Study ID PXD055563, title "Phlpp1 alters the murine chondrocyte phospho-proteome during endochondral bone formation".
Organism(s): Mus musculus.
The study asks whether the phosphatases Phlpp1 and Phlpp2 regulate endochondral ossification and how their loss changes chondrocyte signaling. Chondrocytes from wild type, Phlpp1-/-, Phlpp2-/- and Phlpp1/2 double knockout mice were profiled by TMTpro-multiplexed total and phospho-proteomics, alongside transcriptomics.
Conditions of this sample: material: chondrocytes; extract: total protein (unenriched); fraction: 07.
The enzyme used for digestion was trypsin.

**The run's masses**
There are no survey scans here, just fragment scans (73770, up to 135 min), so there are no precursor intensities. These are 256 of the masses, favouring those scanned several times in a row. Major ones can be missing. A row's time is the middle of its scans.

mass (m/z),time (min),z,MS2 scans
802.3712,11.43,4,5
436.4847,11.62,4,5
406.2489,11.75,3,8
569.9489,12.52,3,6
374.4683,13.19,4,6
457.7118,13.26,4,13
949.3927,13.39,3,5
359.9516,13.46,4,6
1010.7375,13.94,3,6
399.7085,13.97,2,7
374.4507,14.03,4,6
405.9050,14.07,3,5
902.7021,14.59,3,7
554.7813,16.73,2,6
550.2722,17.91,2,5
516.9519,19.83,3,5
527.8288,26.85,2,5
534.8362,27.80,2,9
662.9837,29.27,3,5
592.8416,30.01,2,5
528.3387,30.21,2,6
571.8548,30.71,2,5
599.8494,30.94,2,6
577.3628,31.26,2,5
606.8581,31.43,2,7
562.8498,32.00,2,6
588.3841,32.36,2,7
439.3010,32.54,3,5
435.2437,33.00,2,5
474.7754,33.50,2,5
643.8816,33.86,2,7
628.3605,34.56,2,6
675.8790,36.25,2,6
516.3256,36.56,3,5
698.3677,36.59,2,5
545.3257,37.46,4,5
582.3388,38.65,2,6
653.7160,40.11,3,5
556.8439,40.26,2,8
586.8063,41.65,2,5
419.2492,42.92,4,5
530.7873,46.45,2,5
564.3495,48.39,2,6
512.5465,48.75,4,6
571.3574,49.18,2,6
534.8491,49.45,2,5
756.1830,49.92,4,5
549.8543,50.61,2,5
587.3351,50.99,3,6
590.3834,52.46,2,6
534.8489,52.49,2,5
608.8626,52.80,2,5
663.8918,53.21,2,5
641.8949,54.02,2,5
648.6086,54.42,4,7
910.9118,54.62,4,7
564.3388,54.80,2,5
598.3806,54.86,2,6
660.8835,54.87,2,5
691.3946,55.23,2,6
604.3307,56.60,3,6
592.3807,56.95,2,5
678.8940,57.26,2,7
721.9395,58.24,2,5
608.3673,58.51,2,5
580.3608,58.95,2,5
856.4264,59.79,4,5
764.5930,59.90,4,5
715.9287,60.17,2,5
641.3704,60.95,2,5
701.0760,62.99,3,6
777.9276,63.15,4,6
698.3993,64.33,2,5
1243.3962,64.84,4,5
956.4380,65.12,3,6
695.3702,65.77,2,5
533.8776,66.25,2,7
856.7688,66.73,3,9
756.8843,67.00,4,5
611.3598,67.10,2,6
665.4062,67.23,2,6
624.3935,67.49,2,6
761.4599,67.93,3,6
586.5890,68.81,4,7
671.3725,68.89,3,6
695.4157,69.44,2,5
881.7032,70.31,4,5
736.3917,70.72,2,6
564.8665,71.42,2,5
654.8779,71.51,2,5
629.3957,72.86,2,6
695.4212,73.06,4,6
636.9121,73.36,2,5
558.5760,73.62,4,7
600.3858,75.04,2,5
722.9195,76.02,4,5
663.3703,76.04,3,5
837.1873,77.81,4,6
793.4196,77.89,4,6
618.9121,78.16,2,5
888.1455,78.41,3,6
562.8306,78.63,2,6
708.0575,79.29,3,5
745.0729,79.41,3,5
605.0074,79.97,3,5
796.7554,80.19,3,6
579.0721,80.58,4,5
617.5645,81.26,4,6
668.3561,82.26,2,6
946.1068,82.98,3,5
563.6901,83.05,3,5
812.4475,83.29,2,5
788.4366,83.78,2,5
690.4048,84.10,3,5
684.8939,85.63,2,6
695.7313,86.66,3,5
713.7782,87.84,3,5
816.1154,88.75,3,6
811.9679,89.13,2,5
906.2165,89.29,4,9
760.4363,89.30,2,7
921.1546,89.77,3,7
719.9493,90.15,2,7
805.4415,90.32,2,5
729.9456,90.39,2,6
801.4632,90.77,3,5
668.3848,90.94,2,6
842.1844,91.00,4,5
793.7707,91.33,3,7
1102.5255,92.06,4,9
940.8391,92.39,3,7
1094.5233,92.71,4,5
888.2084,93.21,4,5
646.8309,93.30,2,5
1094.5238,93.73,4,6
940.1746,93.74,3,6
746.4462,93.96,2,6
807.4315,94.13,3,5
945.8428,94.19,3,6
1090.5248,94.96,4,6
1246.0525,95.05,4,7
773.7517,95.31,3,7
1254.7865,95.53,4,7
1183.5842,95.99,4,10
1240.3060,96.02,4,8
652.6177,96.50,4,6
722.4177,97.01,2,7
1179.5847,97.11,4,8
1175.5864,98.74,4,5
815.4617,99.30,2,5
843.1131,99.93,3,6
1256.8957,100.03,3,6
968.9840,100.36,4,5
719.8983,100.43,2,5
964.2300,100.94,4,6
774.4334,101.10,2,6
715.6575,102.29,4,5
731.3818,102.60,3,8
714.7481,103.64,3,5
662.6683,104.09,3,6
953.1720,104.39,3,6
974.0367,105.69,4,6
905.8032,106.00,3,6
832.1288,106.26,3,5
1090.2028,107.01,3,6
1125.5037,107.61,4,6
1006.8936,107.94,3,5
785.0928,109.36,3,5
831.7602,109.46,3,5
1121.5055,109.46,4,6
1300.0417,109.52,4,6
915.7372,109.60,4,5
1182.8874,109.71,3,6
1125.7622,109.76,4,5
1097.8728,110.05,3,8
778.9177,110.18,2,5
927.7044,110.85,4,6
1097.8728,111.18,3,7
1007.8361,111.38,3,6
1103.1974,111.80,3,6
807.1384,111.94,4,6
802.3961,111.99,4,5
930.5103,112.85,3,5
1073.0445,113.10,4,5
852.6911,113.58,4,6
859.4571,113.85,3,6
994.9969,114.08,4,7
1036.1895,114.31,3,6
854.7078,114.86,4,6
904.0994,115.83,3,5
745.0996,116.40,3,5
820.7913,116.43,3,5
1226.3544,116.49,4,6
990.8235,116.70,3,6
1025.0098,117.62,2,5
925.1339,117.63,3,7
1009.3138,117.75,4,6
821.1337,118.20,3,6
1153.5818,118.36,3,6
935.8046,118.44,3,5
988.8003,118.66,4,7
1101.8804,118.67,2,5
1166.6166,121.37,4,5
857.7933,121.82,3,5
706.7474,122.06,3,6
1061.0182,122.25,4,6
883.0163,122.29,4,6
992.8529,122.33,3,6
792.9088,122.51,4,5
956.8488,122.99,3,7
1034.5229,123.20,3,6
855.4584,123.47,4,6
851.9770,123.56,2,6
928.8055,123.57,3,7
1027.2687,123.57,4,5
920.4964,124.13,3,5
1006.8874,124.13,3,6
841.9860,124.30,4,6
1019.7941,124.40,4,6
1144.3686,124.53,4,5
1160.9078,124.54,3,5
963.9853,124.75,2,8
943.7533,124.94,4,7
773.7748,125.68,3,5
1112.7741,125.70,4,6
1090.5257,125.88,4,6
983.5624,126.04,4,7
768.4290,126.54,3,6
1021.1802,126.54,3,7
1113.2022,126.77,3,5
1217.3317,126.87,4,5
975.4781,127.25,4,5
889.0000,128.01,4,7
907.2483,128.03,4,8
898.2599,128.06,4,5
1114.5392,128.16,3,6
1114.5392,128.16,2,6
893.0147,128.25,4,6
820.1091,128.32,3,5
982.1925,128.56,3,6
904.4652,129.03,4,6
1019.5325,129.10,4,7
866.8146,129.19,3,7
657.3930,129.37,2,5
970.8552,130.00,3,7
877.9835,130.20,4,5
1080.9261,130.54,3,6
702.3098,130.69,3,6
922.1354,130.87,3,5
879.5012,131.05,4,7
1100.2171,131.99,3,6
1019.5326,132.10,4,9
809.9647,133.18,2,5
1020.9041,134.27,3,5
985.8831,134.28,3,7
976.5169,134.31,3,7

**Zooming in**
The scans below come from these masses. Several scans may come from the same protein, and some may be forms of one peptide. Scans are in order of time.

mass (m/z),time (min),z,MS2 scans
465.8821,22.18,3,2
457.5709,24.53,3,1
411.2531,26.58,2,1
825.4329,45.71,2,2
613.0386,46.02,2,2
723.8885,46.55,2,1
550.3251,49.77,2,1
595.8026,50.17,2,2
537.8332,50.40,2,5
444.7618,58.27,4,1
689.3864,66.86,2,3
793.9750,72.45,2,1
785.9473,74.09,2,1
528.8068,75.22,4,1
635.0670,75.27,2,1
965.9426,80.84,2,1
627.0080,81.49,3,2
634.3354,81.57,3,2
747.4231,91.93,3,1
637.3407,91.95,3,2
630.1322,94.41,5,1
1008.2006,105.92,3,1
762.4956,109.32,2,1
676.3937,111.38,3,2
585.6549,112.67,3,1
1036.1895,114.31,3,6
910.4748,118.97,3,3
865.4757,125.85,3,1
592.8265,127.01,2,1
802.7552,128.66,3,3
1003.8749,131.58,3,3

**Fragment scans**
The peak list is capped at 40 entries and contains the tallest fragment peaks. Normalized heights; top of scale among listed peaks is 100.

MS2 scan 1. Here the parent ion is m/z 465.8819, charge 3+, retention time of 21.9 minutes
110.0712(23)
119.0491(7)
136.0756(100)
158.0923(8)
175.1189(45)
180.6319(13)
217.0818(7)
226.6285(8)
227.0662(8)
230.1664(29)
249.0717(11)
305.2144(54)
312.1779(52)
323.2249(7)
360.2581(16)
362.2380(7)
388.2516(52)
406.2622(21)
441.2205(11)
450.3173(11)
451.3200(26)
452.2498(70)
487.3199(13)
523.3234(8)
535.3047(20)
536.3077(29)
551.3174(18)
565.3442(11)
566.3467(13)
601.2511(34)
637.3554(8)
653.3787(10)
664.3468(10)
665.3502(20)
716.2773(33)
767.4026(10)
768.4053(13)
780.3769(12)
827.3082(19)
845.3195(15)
Top candidate: (+304.21)-M(+15.99)VEDC(+57.02)EHR (99%)
Ion assignments:
ion	m/z
b1	452.2498
intact tag	305.2144
y2	312.1779
y1	175.1189
y4	601.2511
y5	716.2773
immonium H	110.0712
y6-H2O	827.3082
b2	551.3174
y6	845.3195
b2-CH4SO	487.3199
y3	441.2205
y1-NH3	158.0923
a2	523.3234

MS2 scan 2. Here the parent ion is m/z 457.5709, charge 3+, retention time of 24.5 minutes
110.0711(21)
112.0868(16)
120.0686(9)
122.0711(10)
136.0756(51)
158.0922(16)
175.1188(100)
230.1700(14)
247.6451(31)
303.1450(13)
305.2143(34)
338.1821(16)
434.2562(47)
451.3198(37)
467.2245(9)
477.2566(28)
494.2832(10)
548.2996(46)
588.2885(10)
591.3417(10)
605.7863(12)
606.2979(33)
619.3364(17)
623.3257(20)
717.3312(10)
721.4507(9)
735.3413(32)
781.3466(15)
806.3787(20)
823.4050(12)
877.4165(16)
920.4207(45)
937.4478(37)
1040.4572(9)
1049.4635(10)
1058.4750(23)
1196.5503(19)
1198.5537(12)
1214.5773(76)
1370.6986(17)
Top candidate: (+304.21)-ENAEEYRR (99%)
Ion assignments:
ion	m/z
y1	175.1188
immonium Y	136.0756
b1	434.2562
b2	548.2996
y7-NH3	920.4207
y7	937.4478
intact tag	305.2143
y4-NH3	606.2979
y5-NH3	735.3413
y3++	247.6451
y3-NH3	477.2566
y6-NH3	806.3787
y4	623.3257
b3	619.3364
prec	1370.6986
y1-NH3	158.0922
immonium R-NH3	112.0868
b5	877.4165
y6	823.4050
y3	494.2832
a3	591.3417

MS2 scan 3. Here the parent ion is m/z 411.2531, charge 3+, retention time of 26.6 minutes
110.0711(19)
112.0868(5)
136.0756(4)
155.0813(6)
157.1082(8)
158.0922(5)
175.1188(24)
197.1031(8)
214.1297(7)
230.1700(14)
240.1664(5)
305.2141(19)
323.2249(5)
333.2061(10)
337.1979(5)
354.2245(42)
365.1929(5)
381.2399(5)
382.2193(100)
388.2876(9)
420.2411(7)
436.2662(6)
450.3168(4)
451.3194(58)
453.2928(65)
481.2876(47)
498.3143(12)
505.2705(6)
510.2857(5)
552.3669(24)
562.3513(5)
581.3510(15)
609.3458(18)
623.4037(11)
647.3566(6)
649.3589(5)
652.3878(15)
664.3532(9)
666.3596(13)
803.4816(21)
Top candidate: RGPAVQATK(+304.21) (99%)
Ion assignments:
ion	m/z
b4	382.2193
a5	453.2928
y1	451.3194
b5	481.2876
a4	354.2245
y2	552.3669
intact tag	305.2141
b6	609.3458
a6	581.3510
y3	623.4037
b2-NH3	197.1031
b2	214.1297
int. GP	155.0813
immonium R-NH3	112.0868
b4-NH3	365.1929

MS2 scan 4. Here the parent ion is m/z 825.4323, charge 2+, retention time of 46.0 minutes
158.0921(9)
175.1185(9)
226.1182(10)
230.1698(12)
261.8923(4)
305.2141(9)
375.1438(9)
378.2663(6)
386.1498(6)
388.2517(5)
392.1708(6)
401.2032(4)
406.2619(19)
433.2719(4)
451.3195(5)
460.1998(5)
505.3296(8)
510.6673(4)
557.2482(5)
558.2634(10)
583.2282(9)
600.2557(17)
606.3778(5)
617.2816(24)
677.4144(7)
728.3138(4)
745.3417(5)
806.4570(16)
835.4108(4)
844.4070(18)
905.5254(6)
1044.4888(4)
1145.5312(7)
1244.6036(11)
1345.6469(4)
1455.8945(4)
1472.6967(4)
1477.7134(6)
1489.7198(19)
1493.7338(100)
Top candidate: (+304.21)-TVTAEVQPQC(+57.02)GR (99%)
Ion assignments:
ion	m/z
y5	617.2816
b1	406.2619
y7	844.4070
y5-NH3	600.2557
b5	806.4570
y11	1244.6036
int. QP	226.1182
intact tag	305.2141
y1	175.1185
y1-NH3	158.0921
y3-NH3	375.1438
b2	505.3296
b4	677.4144
y10	1145.5312
b6	905.5254
int. PQC(+57.02)	386.1498
y3	392.1708
a1	378.2663
b3	606.3778
y6	745.3417
y9	1044.4888
int. VTAE	401.2032
y6-NH3	728.3138

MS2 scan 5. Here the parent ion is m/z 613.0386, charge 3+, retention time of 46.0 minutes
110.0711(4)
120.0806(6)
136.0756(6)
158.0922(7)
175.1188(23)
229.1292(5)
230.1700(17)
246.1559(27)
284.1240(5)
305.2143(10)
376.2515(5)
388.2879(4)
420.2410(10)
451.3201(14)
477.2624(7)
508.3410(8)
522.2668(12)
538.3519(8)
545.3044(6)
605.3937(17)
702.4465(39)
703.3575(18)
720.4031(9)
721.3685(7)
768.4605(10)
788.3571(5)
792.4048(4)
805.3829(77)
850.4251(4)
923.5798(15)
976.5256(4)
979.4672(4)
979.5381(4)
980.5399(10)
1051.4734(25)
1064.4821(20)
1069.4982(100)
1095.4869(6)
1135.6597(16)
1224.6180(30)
Top candidate: (+304.21)-AK(+304.21)DPDPPGK(+304.21) (95%)
Ion assignments:
ion	m/z
y4	702.4465
y3	605.3937
b5	1135.6597
b3	923.5798
y1	451.3201
intact tag	305.2143
y2	508.3410
b1	376.2515

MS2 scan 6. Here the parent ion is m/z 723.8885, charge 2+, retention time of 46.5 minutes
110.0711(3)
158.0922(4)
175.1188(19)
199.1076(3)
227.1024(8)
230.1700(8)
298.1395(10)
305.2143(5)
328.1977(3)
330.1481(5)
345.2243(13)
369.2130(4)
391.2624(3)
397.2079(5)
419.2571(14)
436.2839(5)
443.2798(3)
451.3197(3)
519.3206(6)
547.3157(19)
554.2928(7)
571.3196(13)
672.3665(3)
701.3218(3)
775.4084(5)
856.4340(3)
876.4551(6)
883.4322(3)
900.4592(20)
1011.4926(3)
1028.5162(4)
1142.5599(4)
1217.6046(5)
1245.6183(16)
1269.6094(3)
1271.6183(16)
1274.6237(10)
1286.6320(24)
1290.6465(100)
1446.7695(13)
Top candidate: (+304.21)-NQPMTPEAVR (99%)
Ion assignments:
ion	m/z
y8	900.4592
y1	175.1188
b2	547.3157
b1	419.2571
prec	1446.7695
y5	571.3196
y3	345.2243
int. PEA	298.1395
y5-NH3	554.2928
b5	876.4551
a2	519.3206
int. PMT	330.1481
intact tag	305.2143
int. PEAV	397.2079
b4	775.4084
y9	1028.5162
y1-NH3	158.0922
y3-NH3	328.1977
y8-NH3	883.4322
y6	672.3665
y9-NH3	1011.4926
a1	391.2624

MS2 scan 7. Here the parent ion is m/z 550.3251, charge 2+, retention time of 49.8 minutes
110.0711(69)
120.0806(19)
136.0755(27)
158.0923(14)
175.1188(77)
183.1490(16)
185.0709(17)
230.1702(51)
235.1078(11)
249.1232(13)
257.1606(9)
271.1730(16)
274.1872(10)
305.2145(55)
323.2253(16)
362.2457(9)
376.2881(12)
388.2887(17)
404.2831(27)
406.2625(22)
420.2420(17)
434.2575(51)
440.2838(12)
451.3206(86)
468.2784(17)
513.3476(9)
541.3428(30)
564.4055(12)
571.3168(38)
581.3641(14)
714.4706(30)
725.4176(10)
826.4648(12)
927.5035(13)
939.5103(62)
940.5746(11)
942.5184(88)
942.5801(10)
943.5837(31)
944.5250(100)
Top candidate: (+304.21)-YISGTVR (98%)
Ion assignments:
ion	m/z
y1	175.1188
intact tag	305.2145
immonium Y	136.0755
b1	468.2784
b2	581.3641
y1-NH3	158.0923
b5	826.4648
a1	440.2838
b4	725.4176
y2	274.1872
y2-NH3	257.1606

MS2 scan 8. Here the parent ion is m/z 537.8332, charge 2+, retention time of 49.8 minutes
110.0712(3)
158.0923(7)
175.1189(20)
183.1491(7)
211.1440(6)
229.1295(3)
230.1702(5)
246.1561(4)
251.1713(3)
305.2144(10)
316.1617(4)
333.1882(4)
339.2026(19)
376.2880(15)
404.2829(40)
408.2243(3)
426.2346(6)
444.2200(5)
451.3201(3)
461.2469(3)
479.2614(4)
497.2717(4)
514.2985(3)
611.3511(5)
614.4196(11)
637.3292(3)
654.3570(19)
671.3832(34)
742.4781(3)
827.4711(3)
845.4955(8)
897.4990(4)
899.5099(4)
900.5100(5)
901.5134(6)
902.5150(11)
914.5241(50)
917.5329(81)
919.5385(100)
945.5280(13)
Top candidate: (+304.21)-VPLQSAR (99%)
Ion assignments:
ion	m/z
b1	404.2829
y6	671.3832
y1	175.1189
int. PLQ	339.2026
y6-NH3	654.3570
a1	376.2880
b3	614.4196
intact tag	305.2144
y1-NH3	158.0923
int. PLQS	426.2346
y4-NH3	444.2200
int. PLQSA	497.2717
y3	333.1882
y3-NH3	316.1617
y2	246.1561
y2-NH3	229.1295
y4	461.2469
b4	742.4781

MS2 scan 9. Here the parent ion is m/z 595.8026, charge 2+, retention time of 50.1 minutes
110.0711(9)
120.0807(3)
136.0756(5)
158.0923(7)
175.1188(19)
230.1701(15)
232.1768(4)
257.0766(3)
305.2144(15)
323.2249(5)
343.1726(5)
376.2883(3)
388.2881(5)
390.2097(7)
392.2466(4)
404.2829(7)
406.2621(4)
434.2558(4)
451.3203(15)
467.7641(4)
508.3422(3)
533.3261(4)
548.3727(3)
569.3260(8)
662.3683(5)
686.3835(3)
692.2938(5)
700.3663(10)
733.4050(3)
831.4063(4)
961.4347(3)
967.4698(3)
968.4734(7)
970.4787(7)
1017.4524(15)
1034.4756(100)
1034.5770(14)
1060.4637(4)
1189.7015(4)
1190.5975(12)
Top candidate: (+304.21)-TYMMNAR (98%)
Ion assignments:
ion	m/z
y1	175.1188
intact tag	305.2144
prec	1190.5975
b3	700.3663
b2	569.3260
y1-NH3	158.0923
y3-NH3	343.1726
immonium Y	136.0756
b1	406.2621
b4	831.4063

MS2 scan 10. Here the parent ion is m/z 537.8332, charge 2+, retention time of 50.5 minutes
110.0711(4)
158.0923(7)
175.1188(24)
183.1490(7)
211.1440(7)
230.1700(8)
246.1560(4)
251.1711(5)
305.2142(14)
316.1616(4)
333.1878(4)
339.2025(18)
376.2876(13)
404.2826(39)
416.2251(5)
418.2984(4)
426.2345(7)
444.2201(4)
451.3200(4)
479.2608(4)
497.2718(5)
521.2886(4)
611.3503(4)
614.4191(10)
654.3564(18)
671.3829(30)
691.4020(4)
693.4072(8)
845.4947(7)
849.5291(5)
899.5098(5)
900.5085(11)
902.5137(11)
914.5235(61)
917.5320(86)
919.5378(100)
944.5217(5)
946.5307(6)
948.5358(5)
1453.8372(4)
Same precursor as scan 8. The peaks in common include scan 8's b1, b3, y1, y2, y3 and y6.
Top candidate: (+304.21)-VPLQSAR (99%)
Ion assignments:
ion	m/z
b1	404.2826
y6	671.3829
y1	175.1188
int. PLQ	339.2025
y6-NH3	654.3564
intact tag	305.2142
a1	376.2876
b3	614.4191
y1-NH3	158.0923
int. PLQS	426.2345
int. PLQSA	497.2718
y4-NH3	444.2201
y2	246.1560
y3	333.1878
y3-NH3	316.1616

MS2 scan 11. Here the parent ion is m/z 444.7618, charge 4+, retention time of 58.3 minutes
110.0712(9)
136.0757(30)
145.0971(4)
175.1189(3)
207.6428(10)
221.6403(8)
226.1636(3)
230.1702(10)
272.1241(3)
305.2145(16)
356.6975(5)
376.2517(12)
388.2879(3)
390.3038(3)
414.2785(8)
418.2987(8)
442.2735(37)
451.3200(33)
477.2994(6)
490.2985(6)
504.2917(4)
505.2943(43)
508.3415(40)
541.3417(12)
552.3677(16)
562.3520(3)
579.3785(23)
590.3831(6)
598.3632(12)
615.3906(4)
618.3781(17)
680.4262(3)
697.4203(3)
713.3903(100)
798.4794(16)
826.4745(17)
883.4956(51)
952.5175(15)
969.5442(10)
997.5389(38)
Top candidate: (+304.21)-HVGDLGNVTAGK(+304.21) (99%)
Ion assignments:
ion	m/z
b4	713.3903
b6	883.4956
y2	508.3415
b7	997.5389
b1	442.2735
y1	451.3200
y3	579.3785
b5	826.4745
intact tag	305.2145
a5	798.4794
b2	541.3417
b3	598.3632
a7	969.5442
immonium H	110.0712
a1	414.2785
b1++	221.6403
y3-NH3	562.3520
int. VGD	272.1241
y4	680.4262
y1++	226.1636

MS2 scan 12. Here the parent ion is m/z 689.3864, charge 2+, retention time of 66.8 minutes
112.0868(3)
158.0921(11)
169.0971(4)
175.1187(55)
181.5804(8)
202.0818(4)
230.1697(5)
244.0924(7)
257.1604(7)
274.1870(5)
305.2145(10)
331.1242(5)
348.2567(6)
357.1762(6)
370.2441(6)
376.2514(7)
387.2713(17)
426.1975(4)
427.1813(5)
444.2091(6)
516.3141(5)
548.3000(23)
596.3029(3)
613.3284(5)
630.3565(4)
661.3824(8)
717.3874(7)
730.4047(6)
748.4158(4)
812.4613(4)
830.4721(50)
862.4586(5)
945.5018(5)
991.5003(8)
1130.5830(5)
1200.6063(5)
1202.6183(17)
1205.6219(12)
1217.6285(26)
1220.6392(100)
Top candidate: (+304.21)-AGDLSNELVR (99%)
Ion assignments:
ion	m/z
y1	175.1187
y7	830.4721
b3	548.3000
y3	387.2713
y1-NH3	158.0921
intact tag	305.2145
b7	991.5003
b4	661.3824
int. NE	244.0924
y6	717.3874
y2-NH3	257.1604
b1	376.2514
int. NEL	357.1762
b5-H2O	730.4047
int. LSNE	444.2091
y3-NH3	370.2441
a1	348.2567
int. SNE	331.1242
y8	945.5018
y5-NH3	613.3284
y2	274.1870
y4	516.3141
b6	862.4586
int. SN	202.0818
b5	748.4158
y5	630.3565
y7-H2O	812.4613
immonium R-NH3	112.0868

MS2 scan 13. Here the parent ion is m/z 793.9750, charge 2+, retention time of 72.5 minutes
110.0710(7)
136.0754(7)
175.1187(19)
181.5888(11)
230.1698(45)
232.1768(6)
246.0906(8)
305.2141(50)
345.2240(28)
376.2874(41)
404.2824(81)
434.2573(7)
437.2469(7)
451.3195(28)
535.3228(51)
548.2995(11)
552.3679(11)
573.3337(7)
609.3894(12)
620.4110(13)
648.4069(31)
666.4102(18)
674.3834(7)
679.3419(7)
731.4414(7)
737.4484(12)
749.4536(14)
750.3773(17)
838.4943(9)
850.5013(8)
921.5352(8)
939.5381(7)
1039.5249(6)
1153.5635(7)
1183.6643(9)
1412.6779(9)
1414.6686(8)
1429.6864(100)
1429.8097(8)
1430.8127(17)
Top candidate: (+304.21)-VMLTTAGGTK(+304.21) (99%)
Ion assignments:
ion	m/z
b1	404.2824
b2	535.3228
intact tag	305.2141
a1	376.2874
b3	648.4069
y1	451.3195
y4	666.4102
b4	749.4536
a3	620.4110
y3	609.3894
y5	737.4484
y2	552.3679
y6	838.4943
y9	1183.6643
b5	850.5013
b6	921.5352
y7	939.5381
b4-H2O	731.4414
Another precursor seems to contribute: (+304.21)-ENMAYTVEGIR, 2+, precursor 793.91. Ions: y1 175.1187, y3 345.2240, b2 548.2995, y5 573.3337, y6 674.3834, b3 679.3419, b4 750.3773, y9 1039.5249, y10 1153.5635

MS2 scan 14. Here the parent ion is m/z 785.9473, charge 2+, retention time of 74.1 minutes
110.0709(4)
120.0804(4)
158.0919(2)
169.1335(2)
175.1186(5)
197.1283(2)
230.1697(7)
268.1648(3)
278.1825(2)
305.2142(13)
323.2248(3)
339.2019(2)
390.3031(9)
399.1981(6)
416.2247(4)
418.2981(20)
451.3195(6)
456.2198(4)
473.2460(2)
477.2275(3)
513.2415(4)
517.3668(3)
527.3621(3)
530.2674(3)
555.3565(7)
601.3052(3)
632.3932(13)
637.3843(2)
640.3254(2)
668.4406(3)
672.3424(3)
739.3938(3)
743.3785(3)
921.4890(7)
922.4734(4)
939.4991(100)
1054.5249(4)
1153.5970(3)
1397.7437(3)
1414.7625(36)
Top candidate: (+304.21)-LVDPVAAAGGPGSR (99%)
Ion assignments:
ion	m/z
y11	939.4991
b1	418.2981
b3	632.3932
intact tag	305.2142
a1	390.3031
y11-H2O	921.4890
y4-NH3	399.1981
y1	175.1186
y5-NH3	456.2198
y12	1054.5249
y6-NH3	513.2415
y11-NH3	922.4734
y4	416.2247
y8	672.3424
b2	517.3668
int. PVA	268.1648
y9	743.3785
y7	601.3052
y6	530.2674
y13	1153.5970
int. PVAA	339.2019
int. PV-CO	169.1335
int. PV	197.1283
y1-NH3	158.0919
y5	473.2460

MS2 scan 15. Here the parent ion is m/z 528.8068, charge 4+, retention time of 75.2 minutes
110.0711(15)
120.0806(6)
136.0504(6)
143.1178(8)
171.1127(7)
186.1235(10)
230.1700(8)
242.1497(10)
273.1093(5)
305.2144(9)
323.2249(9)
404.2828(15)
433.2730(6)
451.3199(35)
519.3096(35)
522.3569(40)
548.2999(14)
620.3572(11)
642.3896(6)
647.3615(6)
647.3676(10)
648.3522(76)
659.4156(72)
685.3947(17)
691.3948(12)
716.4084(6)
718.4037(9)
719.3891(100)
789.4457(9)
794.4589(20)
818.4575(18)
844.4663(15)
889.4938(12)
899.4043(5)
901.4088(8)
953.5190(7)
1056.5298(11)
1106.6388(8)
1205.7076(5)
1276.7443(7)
Top candidate: (+304.21)-VDEAVAVLQAH(+15.99)HAK(+304.21) (70%)
Ion assignments:
ion	m/z
b4	719.3891
b3	648.3522
y3	659.4156
y2	522.3569
y1	451.3199
b2	519.3096
y4-H2O	794.4589
b5	818.4575
immonium H	110.0711
b1	404.2828
b6	889.4938
a4	691.3948
a3	620.3572
int. LQ	242.1497
b11-H2O++	718.4037
intact tag	305.2144
int. AV-CO	143.1178
int. AV	171.1127
y3-NH3	642.3896

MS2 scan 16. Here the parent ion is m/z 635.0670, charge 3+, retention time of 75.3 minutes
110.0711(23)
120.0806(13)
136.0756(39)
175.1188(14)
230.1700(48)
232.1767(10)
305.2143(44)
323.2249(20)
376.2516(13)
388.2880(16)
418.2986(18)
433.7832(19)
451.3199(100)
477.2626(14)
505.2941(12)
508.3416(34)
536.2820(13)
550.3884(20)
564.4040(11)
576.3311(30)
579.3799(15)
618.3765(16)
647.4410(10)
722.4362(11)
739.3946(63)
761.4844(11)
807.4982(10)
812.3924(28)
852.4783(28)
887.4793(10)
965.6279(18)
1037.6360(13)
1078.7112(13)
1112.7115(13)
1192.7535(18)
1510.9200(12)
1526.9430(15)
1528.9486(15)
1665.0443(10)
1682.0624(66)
Top candidate: (+304.21)-K(+304.21)EVLNM(+15.99)LK(+304.21) (99%)
Ion assignments:
ion	m/z
y1	451.3199
intact tag	305.2143
b2++	433.7832
b5	1192.7535
b3	965.6279
b4	1078.7112
y6	1037.6360
y2	564.4040
y4-CH4SO	761.4844
y3-CH4SO	647.4410

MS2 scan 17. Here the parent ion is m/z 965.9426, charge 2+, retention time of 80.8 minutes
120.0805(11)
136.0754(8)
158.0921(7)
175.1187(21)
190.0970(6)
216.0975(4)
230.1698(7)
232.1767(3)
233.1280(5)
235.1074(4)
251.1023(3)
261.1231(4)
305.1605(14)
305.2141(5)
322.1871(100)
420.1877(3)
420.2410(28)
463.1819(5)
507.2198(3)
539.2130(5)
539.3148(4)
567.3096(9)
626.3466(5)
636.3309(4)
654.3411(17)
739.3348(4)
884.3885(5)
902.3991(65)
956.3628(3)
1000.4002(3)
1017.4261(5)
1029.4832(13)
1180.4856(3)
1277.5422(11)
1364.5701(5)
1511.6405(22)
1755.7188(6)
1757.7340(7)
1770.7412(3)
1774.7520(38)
Top candidate: (+304.21)-DFSPYDYSQSDFR (99%)
Ion assignments:
ion	m/z
y2	322.1871
y7	902.3991
b1	420.2410
y12	1511.6405
y1	175.1187
b3	654.3411
y2-NH3	305.1605
b6	1029.4832
immonium F	120.0805
y10	1277.5422
b2	567.3096
immonium Y	136.0754
y1-NH3	158.0921
y7-H2O	884.3885
int. SPYD	463.1819
intact tag	305.2141
int. PY-CO	233.1280
y11	1364.5701
y8	1017.4261
int. PYDY	539.2130
a3	626.3466
b3-H2O	636.3309
a2	539.3148
int. SQ	216.0975
int. PY	261.1231
int. FS	235.1074
y6	739.3348
y4-NH3	507.2198
y8-NH3	1000.4002
int. YS	251.1023
y9	1180.4856
y3-NH3	420.1877

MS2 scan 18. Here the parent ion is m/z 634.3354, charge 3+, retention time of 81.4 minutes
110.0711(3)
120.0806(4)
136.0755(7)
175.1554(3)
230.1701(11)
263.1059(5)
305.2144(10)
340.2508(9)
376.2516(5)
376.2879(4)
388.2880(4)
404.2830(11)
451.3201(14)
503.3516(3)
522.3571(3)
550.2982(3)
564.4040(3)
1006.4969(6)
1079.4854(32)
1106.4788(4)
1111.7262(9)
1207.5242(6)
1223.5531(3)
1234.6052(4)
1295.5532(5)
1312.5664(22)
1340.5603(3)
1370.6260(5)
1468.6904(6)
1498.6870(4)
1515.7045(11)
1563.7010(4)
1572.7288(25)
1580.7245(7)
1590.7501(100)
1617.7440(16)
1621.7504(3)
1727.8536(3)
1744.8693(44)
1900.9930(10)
Top candidate: (+304.21)-AFSGYLGPDESK(+304.21) plus a sodium ion in place of a proton (+21.982 Da), site not determined (30%)
Ion assignments:
ion	m/z
y1	451.3201
prec	1900.9930
intact tag	305.2144
immonium Y	136.0755
b1	376.2516
immonium F	120.0806
b9	1234.6052

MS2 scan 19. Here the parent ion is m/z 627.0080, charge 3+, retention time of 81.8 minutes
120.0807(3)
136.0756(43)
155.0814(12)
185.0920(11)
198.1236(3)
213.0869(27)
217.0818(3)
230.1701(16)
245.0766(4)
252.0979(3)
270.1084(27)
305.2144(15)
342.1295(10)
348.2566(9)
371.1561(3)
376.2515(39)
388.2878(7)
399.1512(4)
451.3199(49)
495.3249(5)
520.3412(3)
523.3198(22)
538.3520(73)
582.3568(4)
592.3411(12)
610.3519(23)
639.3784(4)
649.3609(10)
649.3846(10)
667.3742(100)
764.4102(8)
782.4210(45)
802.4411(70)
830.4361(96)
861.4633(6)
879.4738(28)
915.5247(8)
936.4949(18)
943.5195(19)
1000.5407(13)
Top candidate: (+304.21)-AFSGYLGPDESK(+304.21) (99%)
Ion assignments:
ion	m/z
b4	667.3742
b5	830.4361
y2	538.3520
a5	802.4411
y1	451.3199
y4	782.4210
immonium Y	136.0756
b1	376.2515
y5	879.4738
int. GPD	270.1084
int. PD	213.0869
b3	610.3519
b2	523.3198
b6	943.5195
y6	936.4949
intact tag	305.2144
b7	1000.5407
b3-H2O	592.3411
int. GP	155.0814
int. PD-CO	185.0920
b4-H2O	649.3609
y3-H2O	649.3846
int. PDE	342.1295
a1	348.2566
a6	915.5247
y4-H2O	764.4102
y5-H2O	861.4633
a2	495.3249
a4	639.3784
int. GPDE	399.1512
a3	582.3568
int. DE	245.0766
y2-H2O	520.3412
int. ES	217.0818
immonium F	120.0807

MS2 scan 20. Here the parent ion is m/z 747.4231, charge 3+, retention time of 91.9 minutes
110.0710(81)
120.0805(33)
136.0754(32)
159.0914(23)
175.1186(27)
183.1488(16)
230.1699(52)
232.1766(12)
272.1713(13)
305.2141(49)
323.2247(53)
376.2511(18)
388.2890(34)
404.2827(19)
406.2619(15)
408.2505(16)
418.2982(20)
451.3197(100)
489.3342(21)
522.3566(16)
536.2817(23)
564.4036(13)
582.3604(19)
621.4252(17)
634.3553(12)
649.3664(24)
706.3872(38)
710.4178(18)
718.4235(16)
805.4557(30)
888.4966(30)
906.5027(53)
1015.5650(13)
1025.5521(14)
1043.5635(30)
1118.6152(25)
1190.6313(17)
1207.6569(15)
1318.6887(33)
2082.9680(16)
Top candidate: (+304.21)-C(+57.02)AIGVTHFQLVQMK(+304.21) (90%); or (+304.21)-AC(+57.02)IGVTHFQLVQMK(+304.21) (10%)
The order of two neighbouring residues is in doubt.
Ion assignments, taking the likeliest candidate:
ion	m/z
y1	451.3197
immonium H	110.0710
b6	906.5027
intact tag	305.2141
b4	706.3872
b9	1318.6887
immonium F	120.0805
b5	805.4557
b7	1043.5635
b3	649.3664
b2	536.2817
y2	582.3604
y3	710.4178
b8	1190.6313
b7-H2O	1025.5521
a7	1015.5650

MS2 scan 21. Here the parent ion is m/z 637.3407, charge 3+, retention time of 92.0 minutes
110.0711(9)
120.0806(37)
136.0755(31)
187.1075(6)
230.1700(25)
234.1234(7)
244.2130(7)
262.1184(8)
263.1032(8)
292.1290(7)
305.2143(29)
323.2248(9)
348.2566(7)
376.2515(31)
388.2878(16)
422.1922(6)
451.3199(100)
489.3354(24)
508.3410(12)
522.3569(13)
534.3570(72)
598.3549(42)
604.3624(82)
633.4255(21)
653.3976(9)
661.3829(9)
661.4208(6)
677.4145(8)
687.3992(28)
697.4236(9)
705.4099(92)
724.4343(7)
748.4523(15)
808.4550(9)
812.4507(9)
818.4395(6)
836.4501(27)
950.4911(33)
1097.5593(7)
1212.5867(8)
Top candidate: (+304.21)-ALDTMNFDVM(+15.99)K(+304.21) as its M+1 isotope (99%)
Ion assignments:
ion	m/z
y1	451.3199
b4	705.4099
b3	604.3624
y2-CH4SO	534.3570
y2	598.3549
immonium F	120.0806
b6	950.4911
b1	376.2515
intact tag	305.2143
b4-H2O	687.3992
b5	836.4501
b2	489.3354
y3-CH4SO	633.4255
y4-CH4SO	748.4523
y4	812.4507
y3	697.4236
a5	808.4550
int. FD	263.1032
int. NF	262.1184
b8	1212.5867
a4	677.4145
a1	348.2566
int. NF-CO	234.1234
b7	1097.5593
b5-H2O	818.4395

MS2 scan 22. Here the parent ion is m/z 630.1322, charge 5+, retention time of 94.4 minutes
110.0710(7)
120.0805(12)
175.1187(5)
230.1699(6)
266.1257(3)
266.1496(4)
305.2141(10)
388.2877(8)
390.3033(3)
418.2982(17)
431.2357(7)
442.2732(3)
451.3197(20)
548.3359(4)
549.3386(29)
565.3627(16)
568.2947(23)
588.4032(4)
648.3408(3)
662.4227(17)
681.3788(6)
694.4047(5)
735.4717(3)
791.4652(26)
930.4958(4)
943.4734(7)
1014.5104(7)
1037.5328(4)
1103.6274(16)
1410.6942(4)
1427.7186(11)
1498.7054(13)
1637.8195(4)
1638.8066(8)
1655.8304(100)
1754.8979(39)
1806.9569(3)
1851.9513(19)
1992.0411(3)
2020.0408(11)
Top candidate: (+304.21)-ERPQDRPEDLDVPPALADFIHQQR (99%)
Ion assignments:
ion	m/z
b11	1655.8304
b12	1754.8979
y4	568.2947
b13	1851.9513
immonium F	120.0805
b9	1427.7186
b15	2020.0408
intact tag	305.2141
b11-NH3	1638.8066
y7	943.4734
y3	431.2357
immonium H	110.0710
y8	1014.5104
y5	681.3788
y1	175.1187
b11-H2O	1637.8195
b5	930.4958
b9-NH3	1410.6942
int. PPA	266.1496
int. HQ	266.1257
a15	1992.0411
y11++	648.3408

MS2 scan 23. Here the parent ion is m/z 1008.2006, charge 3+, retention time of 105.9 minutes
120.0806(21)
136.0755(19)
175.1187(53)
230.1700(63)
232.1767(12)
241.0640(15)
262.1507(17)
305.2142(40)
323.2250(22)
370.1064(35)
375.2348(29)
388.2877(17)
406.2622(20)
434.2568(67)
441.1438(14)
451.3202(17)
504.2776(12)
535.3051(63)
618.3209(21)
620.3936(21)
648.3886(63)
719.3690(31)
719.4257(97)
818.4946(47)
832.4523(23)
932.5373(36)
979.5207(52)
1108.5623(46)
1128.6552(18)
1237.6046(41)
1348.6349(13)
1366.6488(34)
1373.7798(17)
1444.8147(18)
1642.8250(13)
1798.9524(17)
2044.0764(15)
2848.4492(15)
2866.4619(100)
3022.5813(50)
Top candidate: (+304.21)-ETLAVNYEK(+304.21)EEEFLTNELSR (99%)
Ion assignments:
ion	m/z
b4	719.4257
b1	434.2568
b3	648.3886
b2	535.3051
y1	175.1187
y8	979.5207
prec	3022.5813
b5	818.4946
y9	1108.5623
y10	1237.6046
intact tag	305.2142
b6	932.5373
y11	1366.6488
y6	719.3690
y3	375.2348
y7	832.4523
immonium F	120.0806
y5	618.3209
a3	620.3936
a1	406.2622
immonium Y	136.0755
y2	262.1507
y12	1798.9524
b12	2044.0764
y11-H2O	1348.6349
y4	504.2776

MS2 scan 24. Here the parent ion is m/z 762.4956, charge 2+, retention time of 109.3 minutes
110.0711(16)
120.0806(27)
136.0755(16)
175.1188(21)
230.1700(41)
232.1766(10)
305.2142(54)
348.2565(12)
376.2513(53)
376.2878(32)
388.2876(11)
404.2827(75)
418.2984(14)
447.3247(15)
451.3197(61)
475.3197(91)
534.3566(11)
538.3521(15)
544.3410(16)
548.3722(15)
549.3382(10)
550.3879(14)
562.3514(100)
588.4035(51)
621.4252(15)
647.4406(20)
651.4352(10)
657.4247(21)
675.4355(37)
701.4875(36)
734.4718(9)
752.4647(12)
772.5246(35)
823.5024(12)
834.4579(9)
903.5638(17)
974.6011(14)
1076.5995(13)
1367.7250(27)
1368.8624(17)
Top candidate: (+304.21)-AVLLAMAVK(+304.21) (99%)
Ion assignments:
ion	m/z
b2	475.3197
y1	451.3197
intact tag	305.2142
b1	376.2513
b3	588.4035
b4	701.4875
b5	772.5246
b6	903.5638
a2	447.3247
y3	621.4252
y2	550.3879
b7	974.6011
y4	752.4647
y5	823.5024
a1	348.2565

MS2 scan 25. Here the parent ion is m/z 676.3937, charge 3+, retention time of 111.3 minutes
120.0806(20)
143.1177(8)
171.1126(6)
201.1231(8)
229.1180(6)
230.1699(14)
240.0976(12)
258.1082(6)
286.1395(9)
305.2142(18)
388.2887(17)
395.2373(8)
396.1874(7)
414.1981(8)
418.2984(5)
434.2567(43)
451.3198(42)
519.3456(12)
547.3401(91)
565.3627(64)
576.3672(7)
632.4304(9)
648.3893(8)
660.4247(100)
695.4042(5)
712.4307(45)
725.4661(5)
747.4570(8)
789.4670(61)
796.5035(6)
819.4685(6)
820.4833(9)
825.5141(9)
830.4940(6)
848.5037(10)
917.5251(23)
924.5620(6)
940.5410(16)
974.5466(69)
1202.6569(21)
Top candidate: (+304.21)-EIIEQGIDLFNK(+304.21) (99%)
Ion assignments:
ion	m/z
b3	660.4247
b2	547.3401
b6	974.5466
y2	565.3627
b4	789.4670
y3	712.4307
b1	434.2567
y1	451.3198
b5	917.5251
b8	1202.6569
immonium F	120.0806
intact tag	305.2142
y5	940.5410
a2	519.3456
int. EQ-H2O	240.0976
y4	825.5141
a3	632.4304
int. GID	286.1395
int. ID-CO	201.1231
int. QGID	414.1981
int. GI-CO	143.1177
int. ID	229.1180
int. EQ	258.1082
int. GI	171.1126
y3-NH3	695.4042

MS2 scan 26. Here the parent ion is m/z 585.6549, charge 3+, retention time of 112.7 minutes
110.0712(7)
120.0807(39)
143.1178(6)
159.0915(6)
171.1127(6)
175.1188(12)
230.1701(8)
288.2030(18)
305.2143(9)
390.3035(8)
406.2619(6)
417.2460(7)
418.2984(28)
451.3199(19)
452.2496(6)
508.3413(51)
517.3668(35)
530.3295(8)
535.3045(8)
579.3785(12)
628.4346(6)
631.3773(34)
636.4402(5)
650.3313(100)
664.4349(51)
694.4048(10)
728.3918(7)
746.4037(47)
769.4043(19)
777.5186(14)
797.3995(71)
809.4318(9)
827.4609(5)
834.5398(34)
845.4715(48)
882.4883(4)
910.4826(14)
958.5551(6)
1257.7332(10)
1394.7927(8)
Top candidate: (+304.21)-TEDFIVDTLELR (99%)
Ion assignments:
ion	m/z
b3	650.3313
b4	797.3995
y7	845.4715
y6	746.4037
immonium F	120.0807
y5	631.3773
a4	769.4043
y2	288.2030
b5	910.4826
y1	175.1188
intact tag	305.2143
b2	535.3045
y4	530.3295
y6-H2O	728.3918
y3	417.2460
b1	406.2619
y8	958.5551
y7-H2O	827.4609
a5	882.4883

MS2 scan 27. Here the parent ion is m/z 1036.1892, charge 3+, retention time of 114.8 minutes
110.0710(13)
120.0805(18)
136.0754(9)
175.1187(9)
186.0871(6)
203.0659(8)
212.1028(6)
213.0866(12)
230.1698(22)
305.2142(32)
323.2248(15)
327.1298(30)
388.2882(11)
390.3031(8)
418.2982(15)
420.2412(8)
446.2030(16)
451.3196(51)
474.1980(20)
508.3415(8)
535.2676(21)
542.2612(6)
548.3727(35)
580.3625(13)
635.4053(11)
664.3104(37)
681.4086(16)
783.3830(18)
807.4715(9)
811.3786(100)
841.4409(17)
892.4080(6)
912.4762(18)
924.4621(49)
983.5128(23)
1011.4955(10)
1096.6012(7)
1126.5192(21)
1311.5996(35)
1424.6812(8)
Top candidate: (+304.21)-DDEFLSN(+0.98)GQLLPDNFIAAC(+57.02)TEK(+304.21) (99%)
Ion assignments:
ion	m/z
b4	811.3786
y1	451.3196
b5	924.4621
b3	664.3104
b9	1311.5996
intact tag	305.2142
int. PDN	327.1298
y6	983.5128
b7	1126.5192
b2	535.2676
int. PDNF	474.1980
a4	783.3830
immonium F	120.0805
y5	912.4762
y4	841.4409
y3	681.4086
y2	580.3625
int. PD	213.0866
b6	1011.4955
int. SN(+0.98)	203.0659
b1	420.2412
b10	1424.6812
y7	1096.6012
int. GQ	186.0871

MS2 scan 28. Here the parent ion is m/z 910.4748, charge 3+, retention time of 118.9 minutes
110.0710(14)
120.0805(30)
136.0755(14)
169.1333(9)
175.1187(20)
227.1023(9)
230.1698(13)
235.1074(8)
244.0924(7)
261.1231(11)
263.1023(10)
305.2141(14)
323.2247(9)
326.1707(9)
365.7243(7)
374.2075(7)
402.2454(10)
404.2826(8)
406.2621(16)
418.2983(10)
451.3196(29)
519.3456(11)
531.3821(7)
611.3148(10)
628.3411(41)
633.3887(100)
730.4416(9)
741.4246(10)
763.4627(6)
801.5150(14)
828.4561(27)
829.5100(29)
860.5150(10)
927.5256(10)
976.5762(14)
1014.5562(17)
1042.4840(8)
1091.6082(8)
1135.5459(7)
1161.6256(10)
Top candidate: (+304.21)-TLNPVFDQSFDFSVSLPEVQR (99%)
Ion assignments:
ion	m/z
b3	633.3887
y5	628.3411
immonium F	120.0805
b5	829.5100
y7	828.4561
y1	175.1187
y9	1014.5562
b1	406.2621
intact tag	305.2141
a5	801.5150
b6	976.5762
b2	519.3456
y10	1161.6256
int. FD	263.1023
y5-NH3	611.3148
y6	741.4246
y3	402.2454
y8	927.5256
int. PE	227.1023
int. PEV	326.1707
b4	730.4416
int. SF	235.1074
b7	1091.6082
int. DQ	244.0924

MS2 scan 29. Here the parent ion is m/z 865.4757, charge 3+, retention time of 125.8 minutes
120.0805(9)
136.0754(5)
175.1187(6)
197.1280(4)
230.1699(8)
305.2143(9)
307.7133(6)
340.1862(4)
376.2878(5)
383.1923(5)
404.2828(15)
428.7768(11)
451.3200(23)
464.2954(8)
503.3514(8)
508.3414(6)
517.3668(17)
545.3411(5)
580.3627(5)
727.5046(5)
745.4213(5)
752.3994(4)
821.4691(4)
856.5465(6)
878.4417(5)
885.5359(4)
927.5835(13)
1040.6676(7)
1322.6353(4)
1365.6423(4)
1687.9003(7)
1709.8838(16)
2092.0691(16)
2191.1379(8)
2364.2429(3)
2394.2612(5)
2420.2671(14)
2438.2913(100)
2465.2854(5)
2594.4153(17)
Top candidate: (+304.21)-VVPVADIITPNQFEAELLSGR, carrying a sodium ion in place of a proton (+21.982 Da) at an undetermined site (40%)
Ion assignments:
ion	m/z
prec	2594.4153
y19	2092.0691
b1	404.2828
intact tag	305.2143
immonium F	120.0805
b2	503.3514
y20	2191.1379
y15	1687.9003
y1	175.1187
y5	545.3411
a1	376.2878
y7	745.4213

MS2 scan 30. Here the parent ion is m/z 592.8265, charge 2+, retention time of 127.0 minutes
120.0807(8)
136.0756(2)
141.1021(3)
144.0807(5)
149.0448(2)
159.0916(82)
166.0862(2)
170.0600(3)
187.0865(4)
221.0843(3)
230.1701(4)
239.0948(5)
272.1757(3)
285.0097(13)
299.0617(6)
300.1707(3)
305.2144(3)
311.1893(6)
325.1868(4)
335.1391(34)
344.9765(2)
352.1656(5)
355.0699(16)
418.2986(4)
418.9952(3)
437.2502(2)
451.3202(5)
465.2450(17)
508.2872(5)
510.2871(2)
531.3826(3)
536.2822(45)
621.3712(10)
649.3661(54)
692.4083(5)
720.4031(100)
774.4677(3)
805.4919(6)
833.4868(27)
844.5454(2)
Top candidate: (+304.21)-C(+57.02)AIALWF (80%)
Ion assignments:
ion	m/z
b4	720.4031
immonium W	159.0916
b3	649.3661
b2	536.2822
b5	833.4868
b1	465.2450
a3	621.3712
immonium F	120.0807
a5	805.4919
a4	692.4083
a2	508.2872
y2	352.1656
intact tag	305.2144
int. LW	300.1707
int. LW-CO	272.1757
y1	166.0862
a1	437.2502

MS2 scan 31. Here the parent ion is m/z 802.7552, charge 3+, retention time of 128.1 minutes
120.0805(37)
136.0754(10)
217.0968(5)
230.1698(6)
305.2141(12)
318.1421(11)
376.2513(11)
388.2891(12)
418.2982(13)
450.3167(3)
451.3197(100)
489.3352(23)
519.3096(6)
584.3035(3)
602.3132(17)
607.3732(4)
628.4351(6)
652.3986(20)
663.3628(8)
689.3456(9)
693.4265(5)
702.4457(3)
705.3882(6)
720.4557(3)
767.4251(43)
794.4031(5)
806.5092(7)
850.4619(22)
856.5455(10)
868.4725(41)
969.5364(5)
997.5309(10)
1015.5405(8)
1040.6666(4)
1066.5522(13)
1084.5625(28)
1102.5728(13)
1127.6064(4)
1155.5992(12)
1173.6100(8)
Top candidate: (+304.21)-ALYDTFSAFGNILSC(+47.98)K(+304.21) (90%)
Ion assignments:
ion	m/z
y1	451.3197
b4	767.4251
b5	868.4725
immonium F	120.0805
b7-H2O	1084.5625
b2	489.3352
b5-H2O	850.4619
b3	652.3986
y2	602.3132
b7	1102.5728
b8-H2O	1155.5992
intact tag	305.2141
b1	376.2513
b6-H2O	997.5309
immonium Y	136.0754
y3	689.3456
b8	1173.6100
b6	1015.5405
y2-H2O	584.3035

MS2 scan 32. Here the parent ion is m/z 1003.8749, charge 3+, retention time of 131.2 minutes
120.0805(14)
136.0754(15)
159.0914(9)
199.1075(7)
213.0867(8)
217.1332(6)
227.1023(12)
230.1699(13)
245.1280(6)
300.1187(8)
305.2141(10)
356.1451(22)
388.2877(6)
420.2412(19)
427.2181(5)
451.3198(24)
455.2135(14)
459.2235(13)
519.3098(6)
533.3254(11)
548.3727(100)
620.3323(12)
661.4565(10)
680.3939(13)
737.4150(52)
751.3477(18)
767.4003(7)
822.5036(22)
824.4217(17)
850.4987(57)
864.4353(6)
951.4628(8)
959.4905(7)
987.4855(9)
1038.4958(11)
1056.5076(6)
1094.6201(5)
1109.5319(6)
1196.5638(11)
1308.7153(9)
Top candidate: (+304.21)-DIFGIPFVDPDSWTPEEVIPK(+304.21) (99%)
Ion assignments:
ion	m/z
y2	548.3727
b5	850.4987
b4	737.4150
y1	451.3198
int. PEE	356.1451
a5	822.5036
b1	420.2412
immonium F	120.0805
int. PEEV	455.2135
b3	680.3939
int. PFVD	459.2235
int. PE	227.1023
b2	533.3254
y3	661.4565
intact tag	305.2141
immonium W	159.0914
b9	1308.7153
int. PDS	300.1187
int. DP	213.0867
int. TP	199.1075
int. PF-CO	217.1332
int. PF	245.1280
b7	1094.6201

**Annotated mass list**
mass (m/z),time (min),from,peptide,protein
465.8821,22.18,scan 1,(+304.21)-M(+15.99)VEDC(+57.02)EHR,Glg1
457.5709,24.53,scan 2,(+304.21)-ENAEEYRR,P3h1
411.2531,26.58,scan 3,RGPAVQATK(+304.21),Myo6
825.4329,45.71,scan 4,(+304.21)-TVTAEVQPQC(+57.02)GR,P3h1
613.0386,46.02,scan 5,(+304.21)-AK(+304.21)DPDPPGK(+304.21),Exosc10
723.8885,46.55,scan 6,(+304.21)-NQPMTPEAVR,Hsd17b4
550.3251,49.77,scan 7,(+304.21)-YISGTVR,Arfgef1
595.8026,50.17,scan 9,(+304.21)-TYMMNAR,Apex1
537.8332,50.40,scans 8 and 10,(+304.21)-VPLQSAR,P3h1
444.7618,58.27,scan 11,(+304.21)-HVGDLGNVTAGK(+304.21),Sod1
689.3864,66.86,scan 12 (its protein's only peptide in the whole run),(+304.21)-AGDLSNELVR,Tns3 (rests on one peptide)
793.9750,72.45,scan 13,(+304.21)-VMLTTAGGTK(+304.21),Myo6
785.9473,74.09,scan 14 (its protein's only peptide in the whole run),(+304.21)-LVDPVAAAGGPGSR,Cd2bp2 (rests on one peptide)
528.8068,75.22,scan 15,(+304.21)-VDEAVAVLQAH(+15.99)HAK(+304.21) (uncertain),"a variant or close relative of Pabpc1, if the peptide is right"
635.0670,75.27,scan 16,(+304.21)-K(+304.21)EVLNM(+15.99)LK(+304.21),Glg1
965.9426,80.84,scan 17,(+304.21)-DFSPYDYSQSDFR,Exosc10
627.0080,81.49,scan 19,(+304.21)-AFSGYLGPDESK(+304.21),Esd
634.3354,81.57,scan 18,"(+304.21)-AFSGYLGPDESK(+304.21) plus a sodium ion in place of a proton (+21.982 Da), site not determined (only a guess)","Esd, if the peptide is right"
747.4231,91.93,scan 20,(+304.21)-C(+57.02)AIGVTHFQLVQMK(+304.21),Glg1
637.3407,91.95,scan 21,(+304.21)-ALDTMNFDVM(+15.99)K(+304.21) as its M+1 isotope,a variant or close relative of Pabpc1
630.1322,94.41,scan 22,(+304.21)-ERPQDRPEDLDVPPALADFIHQQR,Exosc10
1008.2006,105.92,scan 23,(+304.21)-ETLAVNYEK(+304.21)EEEFLTNELSR,Ccdc6
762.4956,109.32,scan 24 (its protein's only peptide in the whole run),(+304.21)-AVLLAMAVK(+304.21),Psmg3 (rests on one peptide)
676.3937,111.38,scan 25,(+304.21)-EIIEQGIDLFNK(+304.21),Arfgef1
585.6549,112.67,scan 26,(+304.21)-TEDFIVDTLELR,Exosc10
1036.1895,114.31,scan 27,(+304.21)-DDEFLSN(+0.98)GQLLPDNFIAAC(+57.02)TEK(+304.21),Esd
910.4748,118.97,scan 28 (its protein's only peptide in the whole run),(+304.21)-TLNPVFDQSFDFSVSLPEVQR,Esyt2 (rests on one peptide)
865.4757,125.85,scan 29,(+304.21)-VVPVADIITPNQFEAELLSGR + a sodium ion in place of a proton (+21.982 Da) (site open) (only a guess),"Pdxk, if the peptide is right"
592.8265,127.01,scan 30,(+304.21)-C(+57.02)AIALWF (uncertain),"P3h1, if the peptide is right"
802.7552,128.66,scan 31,(+304.21)-ALYDTFSAFGNILSC(+47.98)K(+304.21),Pabpc1
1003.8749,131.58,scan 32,(+304.21)-DIFGIPFVDPDSWTPEEVIPK(+304.21),P3h1

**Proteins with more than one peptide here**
- Scans 1, 16 and 20: 3 peptides of Golgi apparatus protein 1 (Glg1, Q61543). These scans cover residues 534-541, 730-743 and 1044-1051 of its 1175 residues.
- Scans 2, 4, 8, 10 and 32: 4 peptides of Prolyl 3-hydroxylase 1 (P3h1, Q3V1T4). These scans cover residues 363-370, 384-404, 533-539 and 639-650 of its 739 residues. Scan 30 may belong here too.
- Scans 3 and 13: 2 peptides of Unconventional myosin-VI (Myo6, Q64331). These scans cover residues 394-403 and 1036-1044 of its 1262 residues.
- Scans 5, 17, 22 and 26: 4 peptides of Exosome complex component 10 (Exosc10, P56960). These scans cover residues 222-245, 335-346 and 807-828 of its 887 residues.
- Scans 7 and 25: 2 peptides of Brefeldin A-inhibited guanine nucleotide-exchange protein 1 (Arfgef1, G3X9K3). These scans cover residues 697-708 and 1065-1071 of its 1846 residues.
- Scans 19 and 27: 2 peptides of S-formylglutathione hydrolase (Esd, Q9R0P3). These scans cover residues 187-198 and 225-246 of its 282 residues. Scan 18 may belong here too.
- Scans 21 and 31: 2 peptides of Polyadenylate-binding protein 1 (Pabpc1, P29341) or of its close relatives. Scan 15 may belong here too.